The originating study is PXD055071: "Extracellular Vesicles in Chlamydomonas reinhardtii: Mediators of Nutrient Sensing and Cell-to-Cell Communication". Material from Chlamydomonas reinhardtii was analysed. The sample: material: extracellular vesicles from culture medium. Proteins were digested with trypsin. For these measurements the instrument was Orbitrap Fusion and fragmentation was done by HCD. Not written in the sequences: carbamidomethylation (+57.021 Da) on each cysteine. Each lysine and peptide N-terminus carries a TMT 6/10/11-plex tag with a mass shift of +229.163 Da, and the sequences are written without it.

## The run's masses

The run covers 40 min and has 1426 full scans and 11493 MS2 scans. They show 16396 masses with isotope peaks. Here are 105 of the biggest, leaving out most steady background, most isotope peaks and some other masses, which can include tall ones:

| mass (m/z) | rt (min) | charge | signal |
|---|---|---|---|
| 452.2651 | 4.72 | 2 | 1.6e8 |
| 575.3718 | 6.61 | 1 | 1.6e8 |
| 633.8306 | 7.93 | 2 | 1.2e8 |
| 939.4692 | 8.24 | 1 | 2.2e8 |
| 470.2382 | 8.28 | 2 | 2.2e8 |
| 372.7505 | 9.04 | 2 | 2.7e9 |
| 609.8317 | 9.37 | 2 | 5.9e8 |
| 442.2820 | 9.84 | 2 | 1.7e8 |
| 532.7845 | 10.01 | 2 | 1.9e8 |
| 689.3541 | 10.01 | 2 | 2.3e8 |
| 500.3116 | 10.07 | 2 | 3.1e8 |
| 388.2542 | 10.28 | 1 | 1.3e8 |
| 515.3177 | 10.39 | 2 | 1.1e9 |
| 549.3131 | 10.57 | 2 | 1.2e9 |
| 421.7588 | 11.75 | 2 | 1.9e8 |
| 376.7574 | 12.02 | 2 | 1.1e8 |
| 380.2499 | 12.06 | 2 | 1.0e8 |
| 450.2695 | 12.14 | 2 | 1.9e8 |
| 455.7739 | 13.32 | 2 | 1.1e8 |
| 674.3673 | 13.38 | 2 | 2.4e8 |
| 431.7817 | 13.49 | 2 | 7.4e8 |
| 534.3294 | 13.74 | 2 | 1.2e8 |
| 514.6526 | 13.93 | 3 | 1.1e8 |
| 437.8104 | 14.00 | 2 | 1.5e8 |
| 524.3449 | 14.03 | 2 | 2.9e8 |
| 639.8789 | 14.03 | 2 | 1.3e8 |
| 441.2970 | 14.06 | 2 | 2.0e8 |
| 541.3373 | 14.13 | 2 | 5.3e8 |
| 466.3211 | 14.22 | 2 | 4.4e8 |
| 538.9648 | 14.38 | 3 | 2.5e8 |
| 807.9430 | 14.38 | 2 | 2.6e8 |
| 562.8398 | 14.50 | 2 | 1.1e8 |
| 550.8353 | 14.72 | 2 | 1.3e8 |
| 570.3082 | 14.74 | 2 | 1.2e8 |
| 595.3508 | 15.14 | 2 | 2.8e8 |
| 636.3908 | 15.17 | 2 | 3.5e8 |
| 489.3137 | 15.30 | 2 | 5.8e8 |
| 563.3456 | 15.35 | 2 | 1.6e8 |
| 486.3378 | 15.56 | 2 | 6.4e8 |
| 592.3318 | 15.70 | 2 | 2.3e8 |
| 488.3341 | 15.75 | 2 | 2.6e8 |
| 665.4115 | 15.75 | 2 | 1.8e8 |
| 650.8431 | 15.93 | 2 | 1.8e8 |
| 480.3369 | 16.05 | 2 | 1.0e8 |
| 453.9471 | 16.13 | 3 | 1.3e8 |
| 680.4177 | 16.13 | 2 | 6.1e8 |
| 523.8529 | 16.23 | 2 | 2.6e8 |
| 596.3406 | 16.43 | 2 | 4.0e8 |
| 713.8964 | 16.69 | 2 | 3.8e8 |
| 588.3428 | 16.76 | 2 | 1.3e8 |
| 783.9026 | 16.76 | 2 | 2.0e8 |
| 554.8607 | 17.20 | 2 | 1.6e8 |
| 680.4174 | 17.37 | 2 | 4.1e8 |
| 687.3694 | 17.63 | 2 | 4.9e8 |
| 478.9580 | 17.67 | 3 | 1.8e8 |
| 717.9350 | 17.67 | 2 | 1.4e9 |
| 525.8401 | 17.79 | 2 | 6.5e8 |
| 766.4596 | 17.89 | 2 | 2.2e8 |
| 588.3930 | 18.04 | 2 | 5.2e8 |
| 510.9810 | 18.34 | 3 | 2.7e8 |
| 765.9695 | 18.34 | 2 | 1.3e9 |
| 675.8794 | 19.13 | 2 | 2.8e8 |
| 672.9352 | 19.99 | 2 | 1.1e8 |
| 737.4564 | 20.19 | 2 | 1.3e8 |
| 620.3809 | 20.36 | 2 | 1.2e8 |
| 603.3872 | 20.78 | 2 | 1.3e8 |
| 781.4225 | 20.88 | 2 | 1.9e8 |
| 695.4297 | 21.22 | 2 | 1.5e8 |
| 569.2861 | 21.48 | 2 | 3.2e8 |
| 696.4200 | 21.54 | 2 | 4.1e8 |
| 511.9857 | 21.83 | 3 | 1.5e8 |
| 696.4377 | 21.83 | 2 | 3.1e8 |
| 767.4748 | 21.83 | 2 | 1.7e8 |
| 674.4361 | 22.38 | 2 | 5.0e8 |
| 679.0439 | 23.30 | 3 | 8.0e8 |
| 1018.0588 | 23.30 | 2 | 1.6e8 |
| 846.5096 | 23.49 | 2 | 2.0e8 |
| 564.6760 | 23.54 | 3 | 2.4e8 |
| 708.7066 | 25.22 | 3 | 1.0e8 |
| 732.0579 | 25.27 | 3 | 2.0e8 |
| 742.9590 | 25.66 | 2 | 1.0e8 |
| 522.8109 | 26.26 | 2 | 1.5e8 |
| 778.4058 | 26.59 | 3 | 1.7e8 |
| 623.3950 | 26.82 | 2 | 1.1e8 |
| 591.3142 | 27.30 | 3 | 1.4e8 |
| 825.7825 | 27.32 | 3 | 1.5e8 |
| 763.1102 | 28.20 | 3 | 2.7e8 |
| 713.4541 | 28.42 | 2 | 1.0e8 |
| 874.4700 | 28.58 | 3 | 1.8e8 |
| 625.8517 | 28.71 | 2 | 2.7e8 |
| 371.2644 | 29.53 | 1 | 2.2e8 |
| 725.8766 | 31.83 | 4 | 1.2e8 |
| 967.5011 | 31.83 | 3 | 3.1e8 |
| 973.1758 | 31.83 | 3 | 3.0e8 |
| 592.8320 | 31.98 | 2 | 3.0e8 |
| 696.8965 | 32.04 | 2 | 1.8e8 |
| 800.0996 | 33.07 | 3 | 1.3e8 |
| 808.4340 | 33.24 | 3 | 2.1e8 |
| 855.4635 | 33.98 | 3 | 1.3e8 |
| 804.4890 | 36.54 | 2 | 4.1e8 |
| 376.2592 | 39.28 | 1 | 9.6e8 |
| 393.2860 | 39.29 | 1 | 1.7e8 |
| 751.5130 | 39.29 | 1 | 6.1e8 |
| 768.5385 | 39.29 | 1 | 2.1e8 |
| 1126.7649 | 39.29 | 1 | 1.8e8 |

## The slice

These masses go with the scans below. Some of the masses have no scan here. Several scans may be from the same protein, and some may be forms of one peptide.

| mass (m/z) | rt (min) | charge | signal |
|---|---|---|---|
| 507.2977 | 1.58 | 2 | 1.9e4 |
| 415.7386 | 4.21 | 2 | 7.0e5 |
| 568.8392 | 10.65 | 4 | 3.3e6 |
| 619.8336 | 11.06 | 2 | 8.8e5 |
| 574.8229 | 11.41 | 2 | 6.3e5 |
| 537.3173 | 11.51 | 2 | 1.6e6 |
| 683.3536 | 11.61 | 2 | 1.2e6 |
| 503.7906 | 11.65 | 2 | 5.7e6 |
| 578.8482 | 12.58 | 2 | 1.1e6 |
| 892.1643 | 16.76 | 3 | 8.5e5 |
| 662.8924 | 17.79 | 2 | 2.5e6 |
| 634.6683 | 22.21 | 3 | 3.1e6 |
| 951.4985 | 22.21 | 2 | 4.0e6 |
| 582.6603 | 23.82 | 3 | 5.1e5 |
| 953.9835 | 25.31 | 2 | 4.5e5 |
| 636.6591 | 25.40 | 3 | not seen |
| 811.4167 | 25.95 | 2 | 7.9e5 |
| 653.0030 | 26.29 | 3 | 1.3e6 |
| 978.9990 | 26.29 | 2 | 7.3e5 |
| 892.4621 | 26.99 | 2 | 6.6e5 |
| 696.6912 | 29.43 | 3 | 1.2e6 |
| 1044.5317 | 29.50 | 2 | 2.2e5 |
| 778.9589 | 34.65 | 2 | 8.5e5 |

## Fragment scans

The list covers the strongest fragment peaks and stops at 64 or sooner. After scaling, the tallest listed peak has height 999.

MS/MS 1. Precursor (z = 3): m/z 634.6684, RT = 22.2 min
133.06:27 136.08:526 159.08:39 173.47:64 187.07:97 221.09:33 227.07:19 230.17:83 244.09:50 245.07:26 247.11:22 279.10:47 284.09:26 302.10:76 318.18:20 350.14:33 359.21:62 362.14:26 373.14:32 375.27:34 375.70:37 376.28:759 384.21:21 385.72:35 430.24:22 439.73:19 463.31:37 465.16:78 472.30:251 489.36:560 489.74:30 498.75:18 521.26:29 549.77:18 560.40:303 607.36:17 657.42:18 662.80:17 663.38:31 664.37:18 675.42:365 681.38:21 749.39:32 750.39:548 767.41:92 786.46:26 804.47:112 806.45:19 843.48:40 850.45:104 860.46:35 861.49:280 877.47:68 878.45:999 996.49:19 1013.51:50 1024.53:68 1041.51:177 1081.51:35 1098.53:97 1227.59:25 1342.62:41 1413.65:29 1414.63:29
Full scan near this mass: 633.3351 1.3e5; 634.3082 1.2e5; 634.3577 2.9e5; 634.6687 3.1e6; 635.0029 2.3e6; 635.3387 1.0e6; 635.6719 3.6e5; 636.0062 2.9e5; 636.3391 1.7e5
Ion assignments: y1 376.28, y2 489.36, y3 560.40, y4 675.42, y5 804.47, y6 861.49, b1 359.21, b2 472.30, b4 750.39, b5 878.45, b6 1041.51, b7 1098.53, b10 1413.65, y4-H2O 657.42, y5-H2O 786.46, y6-H2O 843.48, b7-NH3 1081.51, a3 607.36, a5 850.45, a6 1013.51, int. GE-CO 159.08, int. GE 187.07, int. YG 221.09, int. DQ 244.09, int. YD 279.10, int. GED-H2O 284.09, int. GED 302.10, int. YGE 350.14, int. GEDA 373.14, int. YGED 465.16, imm(Y) 136.08, intact tag 230.17
Peptide candidates:
  EIYDQYGEDAIK (0.99)

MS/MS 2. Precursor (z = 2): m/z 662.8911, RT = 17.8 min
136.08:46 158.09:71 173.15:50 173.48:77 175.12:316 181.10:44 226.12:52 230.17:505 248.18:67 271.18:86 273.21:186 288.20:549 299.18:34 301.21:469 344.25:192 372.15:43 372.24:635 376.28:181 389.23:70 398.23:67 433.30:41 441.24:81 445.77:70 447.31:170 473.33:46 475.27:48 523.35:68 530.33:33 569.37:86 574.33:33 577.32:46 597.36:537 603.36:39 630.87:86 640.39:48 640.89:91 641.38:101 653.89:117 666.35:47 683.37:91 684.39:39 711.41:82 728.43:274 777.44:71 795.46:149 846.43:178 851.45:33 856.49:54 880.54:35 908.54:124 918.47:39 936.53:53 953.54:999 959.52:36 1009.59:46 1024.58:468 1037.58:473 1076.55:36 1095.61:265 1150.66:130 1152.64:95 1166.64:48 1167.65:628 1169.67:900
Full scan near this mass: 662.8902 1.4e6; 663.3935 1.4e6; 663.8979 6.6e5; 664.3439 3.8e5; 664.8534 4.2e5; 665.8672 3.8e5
Ion assignments: y1 175.12, y2 288.20, y4 530.33, y6 728.43, y7 856.49, y8 953.54, y9 1024.58, b1 301.21, b2 372.24, b4 597.36, b6 795.46, b7 908.54, b8 1037.58, b9 1150.66, y1-NH3 158.09, y2-NH3 271.18, y6-NH3 711.41, a1 273.21, a2 344.25, a7 880.54, a8 1009.59, p-H2O++ 653.89, int. PQ 226.12, int. PTLE 441.24, int. PQPTLE 666.35, intact tag 230.17
Peptide candidates:
  AAPQPTLELR (0.99)

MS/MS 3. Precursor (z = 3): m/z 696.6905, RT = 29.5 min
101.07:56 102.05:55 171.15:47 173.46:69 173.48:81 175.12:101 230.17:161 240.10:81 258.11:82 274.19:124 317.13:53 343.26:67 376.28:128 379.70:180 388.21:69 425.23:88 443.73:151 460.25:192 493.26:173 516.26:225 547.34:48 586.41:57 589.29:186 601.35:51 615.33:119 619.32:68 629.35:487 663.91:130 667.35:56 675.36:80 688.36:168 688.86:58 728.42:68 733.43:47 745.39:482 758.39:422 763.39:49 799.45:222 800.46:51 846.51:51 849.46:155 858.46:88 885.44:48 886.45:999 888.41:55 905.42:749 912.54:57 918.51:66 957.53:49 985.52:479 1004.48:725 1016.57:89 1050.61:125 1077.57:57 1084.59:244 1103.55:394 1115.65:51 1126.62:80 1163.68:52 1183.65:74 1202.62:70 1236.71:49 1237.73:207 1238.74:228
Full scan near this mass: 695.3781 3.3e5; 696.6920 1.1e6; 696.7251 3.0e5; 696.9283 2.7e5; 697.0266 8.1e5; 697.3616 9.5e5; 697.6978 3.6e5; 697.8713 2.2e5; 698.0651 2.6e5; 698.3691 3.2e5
Ion assignments: y1 175.12, y2 274.19, y4 460.25, y5 589.29, y6 688.36, y7 745.39, y8 905.42, y9 1004.48, y10 1103.55, y11 1202.62, b3 516.26, b4 629.35, b5 758.39, b6 886.45, b7 985.52, b8 1084.59, b9 1183.65, a4 601.35, a6 858.46, int. EQ-H2O 240.10, int. EQ 258.11, int. VCG 317.13, imm(Q) 101.07, imm(E) 102.05, intact tag 230.17
Peptide candidates:
  NDGLEQVVVCGVEGEVR (0.99)

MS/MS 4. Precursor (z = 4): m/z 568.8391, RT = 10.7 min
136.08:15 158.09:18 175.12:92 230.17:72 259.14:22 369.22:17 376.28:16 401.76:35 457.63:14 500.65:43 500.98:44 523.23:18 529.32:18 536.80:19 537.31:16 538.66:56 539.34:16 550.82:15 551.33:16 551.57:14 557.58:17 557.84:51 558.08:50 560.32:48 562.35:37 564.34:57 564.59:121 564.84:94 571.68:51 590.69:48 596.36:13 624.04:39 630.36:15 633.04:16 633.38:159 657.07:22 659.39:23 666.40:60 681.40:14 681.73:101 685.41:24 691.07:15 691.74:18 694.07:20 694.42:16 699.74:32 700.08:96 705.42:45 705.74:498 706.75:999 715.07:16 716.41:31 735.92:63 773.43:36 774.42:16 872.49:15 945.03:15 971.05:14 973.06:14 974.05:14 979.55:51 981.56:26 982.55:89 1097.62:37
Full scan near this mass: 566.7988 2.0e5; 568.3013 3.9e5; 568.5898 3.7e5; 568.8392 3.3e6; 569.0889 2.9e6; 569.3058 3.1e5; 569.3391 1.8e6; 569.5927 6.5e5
Ion assignments: y1 175.12, y6 659.39, y7 773.43, y9++ 630.36, y11++ 735.92, b4++ 401.76, b7+++ 457.63, b8+++ 500.65, b9+++ 538.66, b10+++ 571.68, b11+++ 590.69, b12+++ 633.38, b13+++ 666.40, b14+++ 700.08, y1-NH3 158.09, y2-NH3 259.14, p-H2O++++ 564.34, p-NH3++++ 564.59, intact tag 230.17, b8+++ M+1 500.98, p-NH3++++ M+1 564.84
Peptide candidates:
  GASKPNKENVGQVTR (0.99)

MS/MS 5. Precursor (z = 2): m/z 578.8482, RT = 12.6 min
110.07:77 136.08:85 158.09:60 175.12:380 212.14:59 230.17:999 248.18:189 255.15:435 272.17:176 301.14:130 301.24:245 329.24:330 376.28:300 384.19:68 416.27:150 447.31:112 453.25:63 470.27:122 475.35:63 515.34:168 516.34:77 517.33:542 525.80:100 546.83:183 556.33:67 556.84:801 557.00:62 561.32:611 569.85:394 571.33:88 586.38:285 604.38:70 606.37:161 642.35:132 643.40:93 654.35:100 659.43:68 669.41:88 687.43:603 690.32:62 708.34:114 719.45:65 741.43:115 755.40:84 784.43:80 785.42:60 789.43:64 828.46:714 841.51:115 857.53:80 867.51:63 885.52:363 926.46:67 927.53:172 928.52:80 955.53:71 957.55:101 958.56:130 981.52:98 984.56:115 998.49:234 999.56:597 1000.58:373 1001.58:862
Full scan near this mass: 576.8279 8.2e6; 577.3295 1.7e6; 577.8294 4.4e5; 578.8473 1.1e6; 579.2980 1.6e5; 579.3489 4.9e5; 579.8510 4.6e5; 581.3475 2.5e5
Ion assignments: y1 175.12, y2 272.17, y4 470.27, y5 571.33, y6 642.35, y7 741.43, y8 828.46, b1 329.24, b2 416.27, b3 515.34, b4 586.38, b5 687.43, b7 885.52, y1-NH3 158.09, y2-NH3 255.15, y4-NH3 453.25, b5-H2O 669.41, b7-H2O 867.51, a1 301.24, a5 659.43, a7 857.53, p-H2O++ 569.85, intact tag 230.17
Peptide candidates:
  VSVATPTPR (0.98)

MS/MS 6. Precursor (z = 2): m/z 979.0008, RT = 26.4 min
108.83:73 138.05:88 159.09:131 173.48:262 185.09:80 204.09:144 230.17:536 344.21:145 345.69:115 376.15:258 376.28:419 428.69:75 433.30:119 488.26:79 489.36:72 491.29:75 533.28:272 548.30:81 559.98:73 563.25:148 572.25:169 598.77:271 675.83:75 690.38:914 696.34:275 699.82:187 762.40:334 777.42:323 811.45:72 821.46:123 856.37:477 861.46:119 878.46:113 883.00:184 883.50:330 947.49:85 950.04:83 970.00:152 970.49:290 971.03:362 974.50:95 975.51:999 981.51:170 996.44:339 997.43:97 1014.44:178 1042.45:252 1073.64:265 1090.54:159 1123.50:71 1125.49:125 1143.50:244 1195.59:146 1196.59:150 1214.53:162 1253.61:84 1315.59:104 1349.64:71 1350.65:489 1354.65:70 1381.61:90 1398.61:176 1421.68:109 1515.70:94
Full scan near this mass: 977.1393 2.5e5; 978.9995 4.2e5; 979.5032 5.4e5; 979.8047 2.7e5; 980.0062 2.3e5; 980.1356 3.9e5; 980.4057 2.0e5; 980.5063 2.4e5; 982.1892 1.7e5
Ion assignments: y1 376.28, y2 489.36, y6 821.46, y7 981.51, y9 1195.59, b1 344.21, b2 491.29, b3 548.30, b5 762.40, b6 861.46, b11 1381.61, y11-H2O++ 696.34, p-H2O++ 970.00, p-NH3++ 970.49, intact tag 230.17, y9 M+1 1196.59
Peptide candidates:
  NFGVDVDCGGMSIK (0.98)

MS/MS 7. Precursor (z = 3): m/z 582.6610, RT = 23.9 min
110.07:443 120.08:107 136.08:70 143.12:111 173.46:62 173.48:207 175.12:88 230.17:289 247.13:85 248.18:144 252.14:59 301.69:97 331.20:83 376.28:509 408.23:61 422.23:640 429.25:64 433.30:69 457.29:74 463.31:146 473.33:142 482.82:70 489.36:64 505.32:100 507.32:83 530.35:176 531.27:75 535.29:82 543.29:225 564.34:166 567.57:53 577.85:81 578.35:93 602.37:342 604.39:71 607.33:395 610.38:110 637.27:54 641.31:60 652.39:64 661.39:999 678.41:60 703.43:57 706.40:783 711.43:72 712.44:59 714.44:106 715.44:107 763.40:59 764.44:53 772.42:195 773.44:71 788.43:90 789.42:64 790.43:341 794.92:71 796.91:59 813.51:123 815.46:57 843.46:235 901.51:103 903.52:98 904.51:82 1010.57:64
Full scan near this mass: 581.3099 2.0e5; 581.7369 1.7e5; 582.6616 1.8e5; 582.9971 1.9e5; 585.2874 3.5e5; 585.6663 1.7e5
Ion assignments: y1 376.28, y2 507.32, y3 564.34, y4 661.39, y4++ 331.20, y5 790.43, y6 903.52, b3 607.33, b4 706.40, b5 843.46, b5++ 422.23, b7++ 543.29, y5-H2O 772.42, a4 678.41, a5 815.46, imm(H) 110.07, imm(F) 120.08, intact tag 230.17
Peptide candidates:
  TFEVHIEPGMK (0.99)

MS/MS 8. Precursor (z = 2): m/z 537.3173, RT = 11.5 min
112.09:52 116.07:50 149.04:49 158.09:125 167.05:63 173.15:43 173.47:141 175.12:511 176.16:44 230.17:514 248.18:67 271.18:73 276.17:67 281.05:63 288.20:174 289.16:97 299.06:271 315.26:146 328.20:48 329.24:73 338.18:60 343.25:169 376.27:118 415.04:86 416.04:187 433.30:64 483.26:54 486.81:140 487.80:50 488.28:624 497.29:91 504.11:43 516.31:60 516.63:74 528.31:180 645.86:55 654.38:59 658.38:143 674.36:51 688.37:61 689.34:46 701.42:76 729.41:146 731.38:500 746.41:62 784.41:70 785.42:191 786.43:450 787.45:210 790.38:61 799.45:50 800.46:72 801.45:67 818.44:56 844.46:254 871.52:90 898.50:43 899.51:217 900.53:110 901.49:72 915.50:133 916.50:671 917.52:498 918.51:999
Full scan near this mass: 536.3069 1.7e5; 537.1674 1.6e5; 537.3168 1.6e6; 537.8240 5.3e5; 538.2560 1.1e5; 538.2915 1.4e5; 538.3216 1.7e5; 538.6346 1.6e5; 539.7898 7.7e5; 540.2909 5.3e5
Ion assignments: y1 175.12, y2 288.20, y8 674.36, y9 731.38, b1 343.25, b6 658.38, b7 729.41, b8 786.43, b9 899.51, y1-NH3 158.09, y2-NH3 271.18, y3-NH3 328.20, a1 315.26, a7 701.42, a9 871.52, p-H2O++ 528.31, imm(R-NH3) 112.09, intact tag 230.17
Peptide candidates:
  LGGSGGAGLR (0.85)

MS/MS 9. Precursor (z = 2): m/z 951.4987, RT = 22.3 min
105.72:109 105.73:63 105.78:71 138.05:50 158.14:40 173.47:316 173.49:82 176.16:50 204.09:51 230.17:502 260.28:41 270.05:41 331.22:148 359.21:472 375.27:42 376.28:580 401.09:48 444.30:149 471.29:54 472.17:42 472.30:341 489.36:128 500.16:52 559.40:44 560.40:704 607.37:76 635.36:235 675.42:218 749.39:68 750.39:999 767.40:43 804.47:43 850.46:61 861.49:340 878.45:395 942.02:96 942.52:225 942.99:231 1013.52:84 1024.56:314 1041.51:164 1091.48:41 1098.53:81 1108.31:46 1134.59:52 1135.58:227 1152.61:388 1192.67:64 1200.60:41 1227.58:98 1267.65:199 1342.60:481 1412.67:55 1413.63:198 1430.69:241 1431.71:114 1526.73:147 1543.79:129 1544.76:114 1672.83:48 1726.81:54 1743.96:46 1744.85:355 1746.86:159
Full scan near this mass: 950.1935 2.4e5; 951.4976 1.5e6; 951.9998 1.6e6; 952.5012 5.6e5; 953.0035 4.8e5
Same neutral mass as scan 1, in a different charge state and at about the same time. The peaks in common include that scan's b7, b10, y1, y2, y3, y4, y5 and y6.
Ion assignments: y1 376.28, y2 489.36, y3 560.40, y4 675.42, y5 804.47, y6 861.49, y7 1024.56, y8 1152.61, y9 1267.65, y10 1430.69, y11 1543.79, b1 359.21, b2 472.30, b3 635.36, b4 750.39, b5 878.45, b6 1041.51, b7 1098.53, b8 1227.58, b9 1342.60, b10 1413.63, b11 1526.73, y8-H2O 1134.59, y8-NH3 1135.58, y10-H2O 1412.67, a1 331.22, a2 444.30, a3 607.37, a6 1013.52, p-NH3++ 942.99, intact tag 230.17
Peptide candidates:
  EIYDQYGEDAIK (0.99)

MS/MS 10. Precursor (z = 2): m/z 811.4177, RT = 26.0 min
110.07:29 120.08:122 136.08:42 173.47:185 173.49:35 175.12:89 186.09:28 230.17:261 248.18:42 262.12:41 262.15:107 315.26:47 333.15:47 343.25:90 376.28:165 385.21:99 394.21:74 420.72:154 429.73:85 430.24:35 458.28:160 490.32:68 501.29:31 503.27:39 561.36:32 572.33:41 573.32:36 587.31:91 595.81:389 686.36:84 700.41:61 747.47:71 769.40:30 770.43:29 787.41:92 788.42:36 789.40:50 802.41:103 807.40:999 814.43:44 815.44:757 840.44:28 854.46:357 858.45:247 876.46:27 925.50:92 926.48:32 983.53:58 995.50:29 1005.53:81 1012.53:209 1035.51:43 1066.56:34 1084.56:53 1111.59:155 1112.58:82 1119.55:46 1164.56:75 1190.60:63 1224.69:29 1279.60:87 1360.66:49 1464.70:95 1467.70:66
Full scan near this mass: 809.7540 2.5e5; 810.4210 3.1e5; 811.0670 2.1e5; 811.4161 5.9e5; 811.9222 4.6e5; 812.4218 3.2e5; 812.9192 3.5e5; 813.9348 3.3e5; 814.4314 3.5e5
Ion assignments: y1 175.12, y2 262.15, y7 807.40, y9 1035.51, y10 1164.56, y11 1279.60, b1 343.25, b2 458.28, b4 700.41, b5 815.44, b7 983.53, b8 1084.56, b10 1360.66, b8-H2O 1066.56, a1 315.26, p-H2O++ 802.41, imm(F) 120.08, intact tag 230.17
Peptide candidates:
  IDELDPATFESR (0.99)

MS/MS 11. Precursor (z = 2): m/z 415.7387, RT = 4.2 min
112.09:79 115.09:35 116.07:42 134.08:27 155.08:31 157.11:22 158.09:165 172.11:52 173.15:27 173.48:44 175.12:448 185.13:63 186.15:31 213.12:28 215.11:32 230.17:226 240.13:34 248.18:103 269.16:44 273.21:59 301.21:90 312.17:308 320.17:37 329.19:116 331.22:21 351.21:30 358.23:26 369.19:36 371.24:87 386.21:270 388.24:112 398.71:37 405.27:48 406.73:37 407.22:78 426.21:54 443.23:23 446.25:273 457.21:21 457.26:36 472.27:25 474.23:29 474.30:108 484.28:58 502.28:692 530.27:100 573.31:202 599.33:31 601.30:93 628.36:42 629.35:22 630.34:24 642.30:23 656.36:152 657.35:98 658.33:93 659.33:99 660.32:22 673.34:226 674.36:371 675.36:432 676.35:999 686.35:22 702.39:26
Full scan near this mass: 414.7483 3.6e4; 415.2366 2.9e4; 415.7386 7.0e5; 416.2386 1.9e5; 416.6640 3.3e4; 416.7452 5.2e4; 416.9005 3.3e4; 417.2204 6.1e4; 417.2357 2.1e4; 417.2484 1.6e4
Ion assignments: y1 175.12, y3 329.19, y4 386.21, y5 443.23, y6 530.27, b1 301.21, b2 388.24, b4 502.28, b5 599.33, b6 656.36, y1-H2O 157.11, y1-NH3 158.09, y2-NH3 215.11, y3-NH3 312.17, y4-NH3 369.19, y5-NH3 426.21, b4-H2O 484.28, a1 273.21, a6 628.36, p-H2O++ 406.73, p-NH3++ 407.22, imm(R-NH3) 112.09, intact tag 230.17
Peptide candidates:
  ASGGPGR (0.90)

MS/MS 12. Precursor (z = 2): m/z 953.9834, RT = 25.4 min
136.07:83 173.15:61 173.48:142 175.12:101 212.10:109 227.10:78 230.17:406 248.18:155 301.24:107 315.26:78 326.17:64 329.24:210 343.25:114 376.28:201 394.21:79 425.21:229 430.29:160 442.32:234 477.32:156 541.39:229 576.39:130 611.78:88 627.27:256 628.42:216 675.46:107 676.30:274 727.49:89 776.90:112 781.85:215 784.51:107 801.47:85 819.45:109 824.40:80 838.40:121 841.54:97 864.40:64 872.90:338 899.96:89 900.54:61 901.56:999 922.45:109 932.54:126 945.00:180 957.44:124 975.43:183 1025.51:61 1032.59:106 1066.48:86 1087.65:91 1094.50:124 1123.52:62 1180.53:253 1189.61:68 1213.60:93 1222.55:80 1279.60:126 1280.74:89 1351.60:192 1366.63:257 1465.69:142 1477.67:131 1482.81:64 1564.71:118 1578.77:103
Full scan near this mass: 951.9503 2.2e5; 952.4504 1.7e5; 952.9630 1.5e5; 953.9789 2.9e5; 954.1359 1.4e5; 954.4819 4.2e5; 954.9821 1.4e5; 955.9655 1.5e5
Ion assignments: y1 175.12, y8 975.43, y12 1477.67, y13 1564.71, b1 343.25, b2 430.29, b5 819.45, b6 932.54, b8 1189.61, a1 315.26, imm(Y) 136.07, intact tag 230.17
Peptide candidates:
  LSPEYLPCPGPEYR (0.90)

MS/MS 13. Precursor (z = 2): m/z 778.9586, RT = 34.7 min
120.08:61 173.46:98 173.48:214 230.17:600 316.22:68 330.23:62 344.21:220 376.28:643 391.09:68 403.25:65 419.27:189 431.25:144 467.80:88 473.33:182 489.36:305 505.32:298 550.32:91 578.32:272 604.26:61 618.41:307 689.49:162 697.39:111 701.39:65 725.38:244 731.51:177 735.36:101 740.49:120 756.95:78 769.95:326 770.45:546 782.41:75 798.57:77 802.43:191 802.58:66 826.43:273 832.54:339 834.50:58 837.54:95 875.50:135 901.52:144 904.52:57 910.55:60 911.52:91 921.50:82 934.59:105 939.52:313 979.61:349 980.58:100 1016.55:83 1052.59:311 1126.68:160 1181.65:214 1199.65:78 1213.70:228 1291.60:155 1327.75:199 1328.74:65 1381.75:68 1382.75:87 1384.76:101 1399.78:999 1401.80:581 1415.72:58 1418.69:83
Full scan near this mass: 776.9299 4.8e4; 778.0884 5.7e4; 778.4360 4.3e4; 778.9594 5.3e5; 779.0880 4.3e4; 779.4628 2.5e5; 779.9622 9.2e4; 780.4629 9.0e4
Ion assignments: y1 376.28, y2 505.32, y3 618.41, y5 832.54, y6 979.61, y7 1126.68, y8 1213.70, b1 344.21, b2 431.25, b3 578.32, b4 725.38, b5 826.43, b6 939.52, b7 1052.59, b8 1181.65, b6-H2O 921.50, a1 316.22, a2 403.25, a3 550.32, a4 697.39, a6 911.52, p-H2O++ 769.95, p-NH3++ 770.45, imm(F) 120.08, intact tag 230.17
Peptide candidates:
  NSFFTLLEK (0.99)

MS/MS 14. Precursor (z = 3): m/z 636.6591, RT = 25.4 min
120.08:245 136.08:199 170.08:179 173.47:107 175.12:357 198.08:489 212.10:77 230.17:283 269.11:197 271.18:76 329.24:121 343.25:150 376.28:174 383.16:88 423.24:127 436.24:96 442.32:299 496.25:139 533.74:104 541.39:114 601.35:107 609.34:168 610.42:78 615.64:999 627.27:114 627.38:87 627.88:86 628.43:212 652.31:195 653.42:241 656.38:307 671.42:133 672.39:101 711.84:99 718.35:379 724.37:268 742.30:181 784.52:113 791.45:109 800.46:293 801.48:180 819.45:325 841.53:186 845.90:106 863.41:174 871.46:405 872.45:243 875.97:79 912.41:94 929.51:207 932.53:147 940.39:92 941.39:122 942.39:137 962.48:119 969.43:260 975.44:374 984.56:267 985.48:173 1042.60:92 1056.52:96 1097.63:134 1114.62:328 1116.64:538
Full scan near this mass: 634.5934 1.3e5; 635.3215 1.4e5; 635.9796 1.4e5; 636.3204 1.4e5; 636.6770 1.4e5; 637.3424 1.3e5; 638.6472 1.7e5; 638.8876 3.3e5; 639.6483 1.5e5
Ion assignments: y1 175.12, y6 718.35, y8 975.44, b1 343.25, b4 656.38, b5 819.45, b6 932.53, a5 791.45, imm(Y) 136.08, intact tag 230.17
Peptide candidates:
  LSPEYLPCPGPEYR via the M+1 peak (0.80)

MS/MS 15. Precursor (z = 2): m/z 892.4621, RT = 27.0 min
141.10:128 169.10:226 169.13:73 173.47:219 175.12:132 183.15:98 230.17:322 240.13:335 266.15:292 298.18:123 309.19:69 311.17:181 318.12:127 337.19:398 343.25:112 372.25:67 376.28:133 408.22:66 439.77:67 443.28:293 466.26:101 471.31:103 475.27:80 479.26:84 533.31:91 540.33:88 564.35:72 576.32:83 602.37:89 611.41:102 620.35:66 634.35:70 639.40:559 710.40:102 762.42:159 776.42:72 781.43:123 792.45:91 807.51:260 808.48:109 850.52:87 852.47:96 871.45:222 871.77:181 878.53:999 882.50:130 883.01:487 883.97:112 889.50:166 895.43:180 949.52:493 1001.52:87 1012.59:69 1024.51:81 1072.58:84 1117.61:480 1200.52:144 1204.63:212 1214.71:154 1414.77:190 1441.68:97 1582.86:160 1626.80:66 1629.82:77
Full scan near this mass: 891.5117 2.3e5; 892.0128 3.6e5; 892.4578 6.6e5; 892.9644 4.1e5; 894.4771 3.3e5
Ion assignments: y1 175.12, y8 895.43, y10 1200.52, y12 1441.68, b1 343.25, b2 471.31, b5 889.50, intact tag 230.17
Peptide candidates:
  LQIW[Trp->Kynurenin]DTAGQESFR (0.40)

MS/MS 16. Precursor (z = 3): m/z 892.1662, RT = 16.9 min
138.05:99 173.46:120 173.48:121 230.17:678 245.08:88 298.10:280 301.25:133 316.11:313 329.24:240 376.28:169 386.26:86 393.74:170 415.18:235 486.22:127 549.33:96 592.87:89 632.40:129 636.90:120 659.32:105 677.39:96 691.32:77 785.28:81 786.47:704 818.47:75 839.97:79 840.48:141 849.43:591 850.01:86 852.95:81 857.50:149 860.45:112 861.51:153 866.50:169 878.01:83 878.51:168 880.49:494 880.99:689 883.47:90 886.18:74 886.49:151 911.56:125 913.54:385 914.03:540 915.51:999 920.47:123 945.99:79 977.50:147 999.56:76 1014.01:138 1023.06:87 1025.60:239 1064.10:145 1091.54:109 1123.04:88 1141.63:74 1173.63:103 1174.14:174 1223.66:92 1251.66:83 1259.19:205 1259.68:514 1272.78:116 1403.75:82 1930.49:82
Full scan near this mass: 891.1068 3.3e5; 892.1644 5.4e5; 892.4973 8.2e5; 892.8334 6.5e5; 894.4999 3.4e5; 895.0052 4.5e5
Ion assignments: y1 376.28, y5 632.40, y7 818.47, y8 915.51, y9 1272.78, y9++ 636.90, y14++ 878.01, y15++ 913.54, y17++ 999.56, y21++ 1173.63, b1 329.24, b2 386.26, b3 549.33, b5 677.39, b7 849.43, b8 920.47, b9 977.50, b14++ 880.49, a1 301.25, p-H2O+++ 886.18, p-NH3+++ 886.49, intact tag 230.17, y14++ M+1 878.51, b14++ M+1 880.99, y15++ M+1 914.03, y21++ M+1 1174.14
Peptide candidates:
  VGYGAGN[Deamidated]AGPQTVKPGEGGAAK (0.99)

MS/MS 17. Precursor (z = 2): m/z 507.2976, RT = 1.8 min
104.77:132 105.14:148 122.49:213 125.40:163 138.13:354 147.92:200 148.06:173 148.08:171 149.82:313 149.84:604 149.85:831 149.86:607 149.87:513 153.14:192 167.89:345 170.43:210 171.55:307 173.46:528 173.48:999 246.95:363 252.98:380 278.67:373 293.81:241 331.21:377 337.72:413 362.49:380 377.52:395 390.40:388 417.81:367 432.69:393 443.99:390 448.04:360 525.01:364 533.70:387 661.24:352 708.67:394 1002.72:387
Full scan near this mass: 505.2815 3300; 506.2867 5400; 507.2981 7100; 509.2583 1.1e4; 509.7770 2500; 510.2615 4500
Ion assignments: no assignments
Peptide candidates: unidentified

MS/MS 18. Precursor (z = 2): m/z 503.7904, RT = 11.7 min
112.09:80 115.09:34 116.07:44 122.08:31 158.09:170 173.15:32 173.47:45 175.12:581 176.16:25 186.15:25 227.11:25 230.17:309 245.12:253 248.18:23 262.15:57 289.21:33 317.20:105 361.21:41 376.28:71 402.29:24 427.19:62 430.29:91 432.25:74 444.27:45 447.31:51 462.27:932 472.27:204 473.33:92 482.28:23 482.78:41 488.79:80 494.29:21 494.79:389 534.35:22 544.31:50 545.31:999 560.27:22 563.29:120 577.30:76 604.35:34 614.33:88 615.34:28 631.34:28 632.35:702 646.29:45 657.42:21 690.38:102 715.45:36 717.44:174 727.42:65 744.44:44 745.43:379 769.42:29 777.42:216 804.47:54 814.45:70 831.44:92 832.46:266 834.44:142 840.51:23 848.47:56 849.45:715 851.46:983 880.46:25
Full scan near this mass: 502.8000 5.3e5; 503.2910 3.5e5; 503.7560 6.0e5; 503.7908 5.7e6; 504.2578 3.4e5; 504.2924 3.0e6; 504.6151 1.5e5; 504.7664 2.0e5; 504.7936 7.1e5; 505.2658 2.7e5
Ion assignments: y1 175.12, y2 262.15, y4 462.27, y5 577.30, y6 690.38, b1 317.20, b2 430.29, b3 545.31, b4 632.35, b5 745.43, b6 832.46, y1-NH3 158.09, y2-NH3 245.12, y5-NH3 560.27, b5-H2O 727.42, b6-H2O 814.45, a1 289.21, a2 402.29, a4 604.35, a5 717.44, a6 804.47, p-H2O++ 494.79, imm(R-NH3) 112.09, intact tag 230.17
Peptide candidates:
  SLDSISR (0.98)

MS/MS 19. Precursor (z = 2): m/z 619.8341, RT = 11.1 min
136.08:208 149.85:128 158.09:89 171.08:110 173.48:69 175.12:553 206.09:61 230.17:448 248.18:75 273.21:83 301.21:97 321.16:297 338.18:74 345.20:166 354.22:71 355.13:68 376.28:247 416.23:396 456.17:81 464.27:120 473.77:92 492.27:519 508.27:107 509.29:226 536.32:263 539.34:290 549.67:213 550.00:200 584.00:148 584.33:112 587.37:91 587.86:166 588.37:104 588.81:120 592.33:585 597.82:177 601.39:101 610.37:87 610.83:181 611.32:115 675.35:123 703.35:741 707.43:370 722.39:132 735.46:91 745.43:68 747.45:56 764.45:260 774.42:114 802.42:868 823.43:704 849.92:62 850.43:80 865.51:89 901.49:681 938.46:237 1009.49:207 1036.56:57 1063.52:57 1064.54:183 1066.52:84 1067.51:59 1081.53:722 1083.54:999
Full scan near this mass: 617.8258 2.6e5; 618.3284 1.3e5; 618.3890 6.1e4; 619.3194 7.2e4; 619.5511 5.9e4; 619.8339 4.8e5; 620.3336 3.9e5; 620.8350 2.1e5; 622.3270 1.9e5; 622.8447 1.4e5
Ion assignments: y1 175.12, y2 338.18, y4 536.32, y7 823.43, y8 938.46, b1 301.21, b2 416.23, b5 703.35, b6 802.42, b7 901.49, b8 1064.54, y1-NH3 158.09, y2-NH3 321.16, a1 273.21, a5 675.35, a6 774.42, a8 1036.56, p-H2O++ 610.83, p-NH3++ 611.32, imm(Y) 136.08, intact tag 230.17
Peptide candidates:
  ADTGEVVYR (0.99)

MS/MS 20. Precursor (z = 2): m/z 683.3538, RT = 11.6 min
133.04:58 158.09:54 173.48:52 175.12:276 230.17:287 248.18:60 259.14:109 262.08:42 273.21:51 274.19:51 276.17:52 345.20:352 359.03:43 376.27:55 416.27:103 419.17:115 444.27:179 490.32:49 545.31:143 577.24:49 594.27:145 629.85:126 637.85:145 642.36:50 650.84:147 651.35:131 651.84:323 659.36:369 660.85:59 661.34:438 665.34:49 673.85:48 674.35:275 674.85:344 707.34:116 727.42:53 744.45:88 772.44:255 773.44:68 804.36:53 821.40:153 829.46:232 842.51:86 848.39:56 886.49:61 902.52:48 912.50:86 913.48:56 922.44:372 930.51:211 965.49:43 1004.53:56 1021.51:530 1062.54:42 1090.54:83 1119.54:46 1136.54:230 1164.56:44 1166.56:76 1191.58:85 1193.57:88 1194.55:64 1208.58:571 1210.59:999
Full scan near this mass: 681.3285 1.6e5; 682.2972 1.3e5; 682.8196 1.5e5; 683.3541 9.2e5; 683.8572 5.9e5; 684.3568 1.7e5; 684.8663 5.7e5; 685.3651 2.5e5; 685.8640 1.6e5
Ion assignments: y1 175.12, y2 276.17, y5 594.27, y6 707.34, y7 821.40, y8 922.44, y9 1021.51, b1 345.20, b2 444.27, b3 545.31, b4 659.36, b5 772.44, b6 829.46, b7 930.51, b8 1090.54, b9 1191.58, y1-NH3 158.09, y2-NH3 259.14, y3-NH3 419.17, y5-NH3 577.24, y7-NH3 804.36, b7-H2O 912.50, b7-NH3 913.48, a2 416.27, a5 744.45, a7 902.52, a8 1062.54, p-H2O++ 674.35, p-NH3++ 674.85, int. TC 262.08, imm(C(cam)) 133.04, intact tag 230.17
Peptide candidates:
  DVTNLGTCTR (0.99)

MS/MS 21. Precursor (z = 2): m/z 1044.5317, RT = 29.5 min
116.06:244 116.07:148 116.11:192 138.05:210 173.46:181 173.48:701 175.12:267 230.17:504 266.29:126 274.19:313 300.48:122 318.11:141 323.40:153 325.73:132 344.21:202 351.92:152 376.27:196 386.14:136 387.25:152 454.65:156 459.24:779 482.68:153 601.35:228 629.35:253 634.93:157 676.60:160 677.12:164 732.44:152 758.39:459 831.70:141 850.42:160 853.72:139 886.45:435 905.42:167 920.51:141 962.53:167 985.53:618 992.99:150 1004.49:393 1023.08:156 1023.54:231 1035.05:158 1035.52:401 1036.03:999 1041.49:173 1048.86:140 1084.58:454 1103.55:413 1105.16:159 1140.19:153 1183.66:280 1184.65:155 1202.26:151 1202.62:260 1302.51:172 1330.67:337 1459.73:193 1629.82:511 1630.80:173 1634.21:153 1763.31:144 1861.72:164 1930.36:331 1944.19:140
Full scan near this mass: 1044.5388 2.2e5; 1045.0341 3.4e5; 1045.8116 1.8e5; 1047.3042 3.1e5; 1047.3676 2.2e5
The same neutral mass as scan 3, at another charge and at about the same time. Recurring here: that scan's b8, b9, y1, y2, y8, y9, y10 and y11.
Ion assignments: y1 175.12, y2 274.19, y8 905.42, y9 1004.49, y10 1103.55, y11 1202.62, y12 1330.67, y13 1459.73, y15 1629.82, b1 344.21, b2 459.24, b4 629.35, b5 758.39, b6 886.45, b7 985.53, b8 1084.58, b9 1183.66, p-H2O++ 1035.52, p-NH3++ 1036.03, intact tag 230.17
Peptide candidates:
  NDGLEQVVVCGVEGEVR (0.98)

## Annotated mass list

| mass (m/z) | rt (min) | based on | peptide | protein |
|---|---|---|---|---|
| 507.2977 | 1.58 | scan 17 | no label | - |
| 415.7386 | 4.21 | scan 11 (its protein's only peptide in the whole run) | ASGGPGR | Uncharacterized protein (A0A2K3CV55) (rests on one peptide) |
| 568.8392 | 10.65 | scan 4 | GASKPNKENVGQVTR | Large ribosomal subunit protein uL11c (A8ICE4) |
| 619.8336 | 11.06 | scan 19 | ADTGEVVYR | Bardet-Biedl syndrome 2 protein homolog (A0A2K3DMF6) |
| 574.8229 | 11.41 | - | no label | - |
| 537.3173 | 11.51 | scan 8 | LGGSGGAGLR | Chitinase (A0A2K3DSA5) |
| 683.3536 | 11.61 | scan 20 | DVTNLGTCTR | Chitinase (A0A2K3DSA5) |
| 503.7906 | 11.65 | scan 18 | SLDSISR | TmcB/TmcC TPR repeats domain-containing protein (A0A2K3E4W9) |
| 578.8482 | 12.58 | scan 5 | VSVATPTPR | TmcB/TmcC TPR repeats domain-containing protein (A0A2K3E4W9) |
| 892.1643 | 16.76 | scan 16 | VGYGAGN[Deamidated]AGPQTVKPGEGGAAK | a variant or close relative of YPTC4 |
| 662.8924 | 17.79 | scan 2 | AAPQPTLELR | TmcB/TmcC TPR repeats domain-containing protein (A0A2K3E4W9) |
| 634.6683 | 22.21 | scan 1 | EIYDQYGEDAIK | DnaJ-like protein (A0A2K3CNY6) |
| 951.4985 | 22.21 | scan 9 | EIYDQYGEDAIK | DnaJ-like protein (A0A2K3CNY6) |
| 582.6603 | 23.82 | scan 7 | TFEVHIEPGMK | DnaJ-like protein (A0A2K3CNY6) |
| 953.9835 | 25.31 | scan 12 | LSPEYLPCPGPEYR | TmcB/TmcC TPR repeats domain-containing protein (A0A2K3E4W9) |
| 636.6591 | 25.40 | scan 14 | LSPEYLPCPGPEYR via the M+1 peak (uncertain) | TmcB/TmcC TPR repeats domain-containing protein (A0A2K3E4W9), if the peptide is right |
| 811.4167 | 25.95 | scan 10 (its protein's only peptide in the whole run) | IDELDPATFESR | ABC transporter domain-containing protein (A0A2K3D802) (rests on one peptide) |
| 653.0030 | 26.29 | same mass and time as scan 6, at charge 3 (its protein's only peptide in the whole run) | NFGVDVDCGGMSIK | Pherophorin domain-containing protein (A0A2K3DNE7) (rests on one peptide) |
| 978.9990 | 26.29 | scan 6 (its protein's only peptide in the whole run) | NFGVDVDCGGMSIK | Pherophorin domain-containing protein (A0A2K3DNE7) (rests on one peptide) |
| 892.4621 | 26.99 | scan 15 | LQIW[Trp->Kynurenin]DTAGQESFR (only a guess) | YPTC4, if the peptide is right |
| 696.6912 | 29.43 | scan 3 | NDGLEQVVVCGVEGEVR | Bardet-Biedl syndrome 2 protein homolog (A0A2K3DMF6) |
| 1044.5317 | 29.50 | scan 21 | NDGLEQVVVCGVEGEVR | Bardet-Biedl syndrome 2 protein homolog (A0A2K3DMF6) |
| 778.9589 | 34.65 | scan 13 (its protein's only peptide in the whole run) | NSFFTLLEK | rpoB1 (rests on one peptide) |

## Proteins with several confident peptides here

- Scans 1, 7 and 9: 2 peptides of DnaJ-like protein (CHLRE_17g701500v5, A0A2K3CNY6). These scans cover residues 94-105 and 245-255 of its 450 residues.
- Scans 2, 5, 12 and 18: 4 peptides of TmcB/TmcC TPR repeats domain-containing protein (CHLRE_01g004157v5, A0A2K3E4W9). These scans cover residues 1002-1011, 1128-1136, 1807-1813 and 2342-2355 of its 2562 residues. Scan 14 may belong here too.
- Scans 3, 19 and 21: 2 peptides of Bardet-Biedl syndrome 2 protein homolog (CHLRE_06g257250v5, A0A2K3DMF6). These scans cover residues 262-270 and 287-303 of its 708 residues.
- Scans 8 and 20: 2 peptides of Chitinase (CHLRE_05g245352v5, A0A2K3DSA5). These scans cover residues 108-117 and 1295-1304 of its 5226 residues.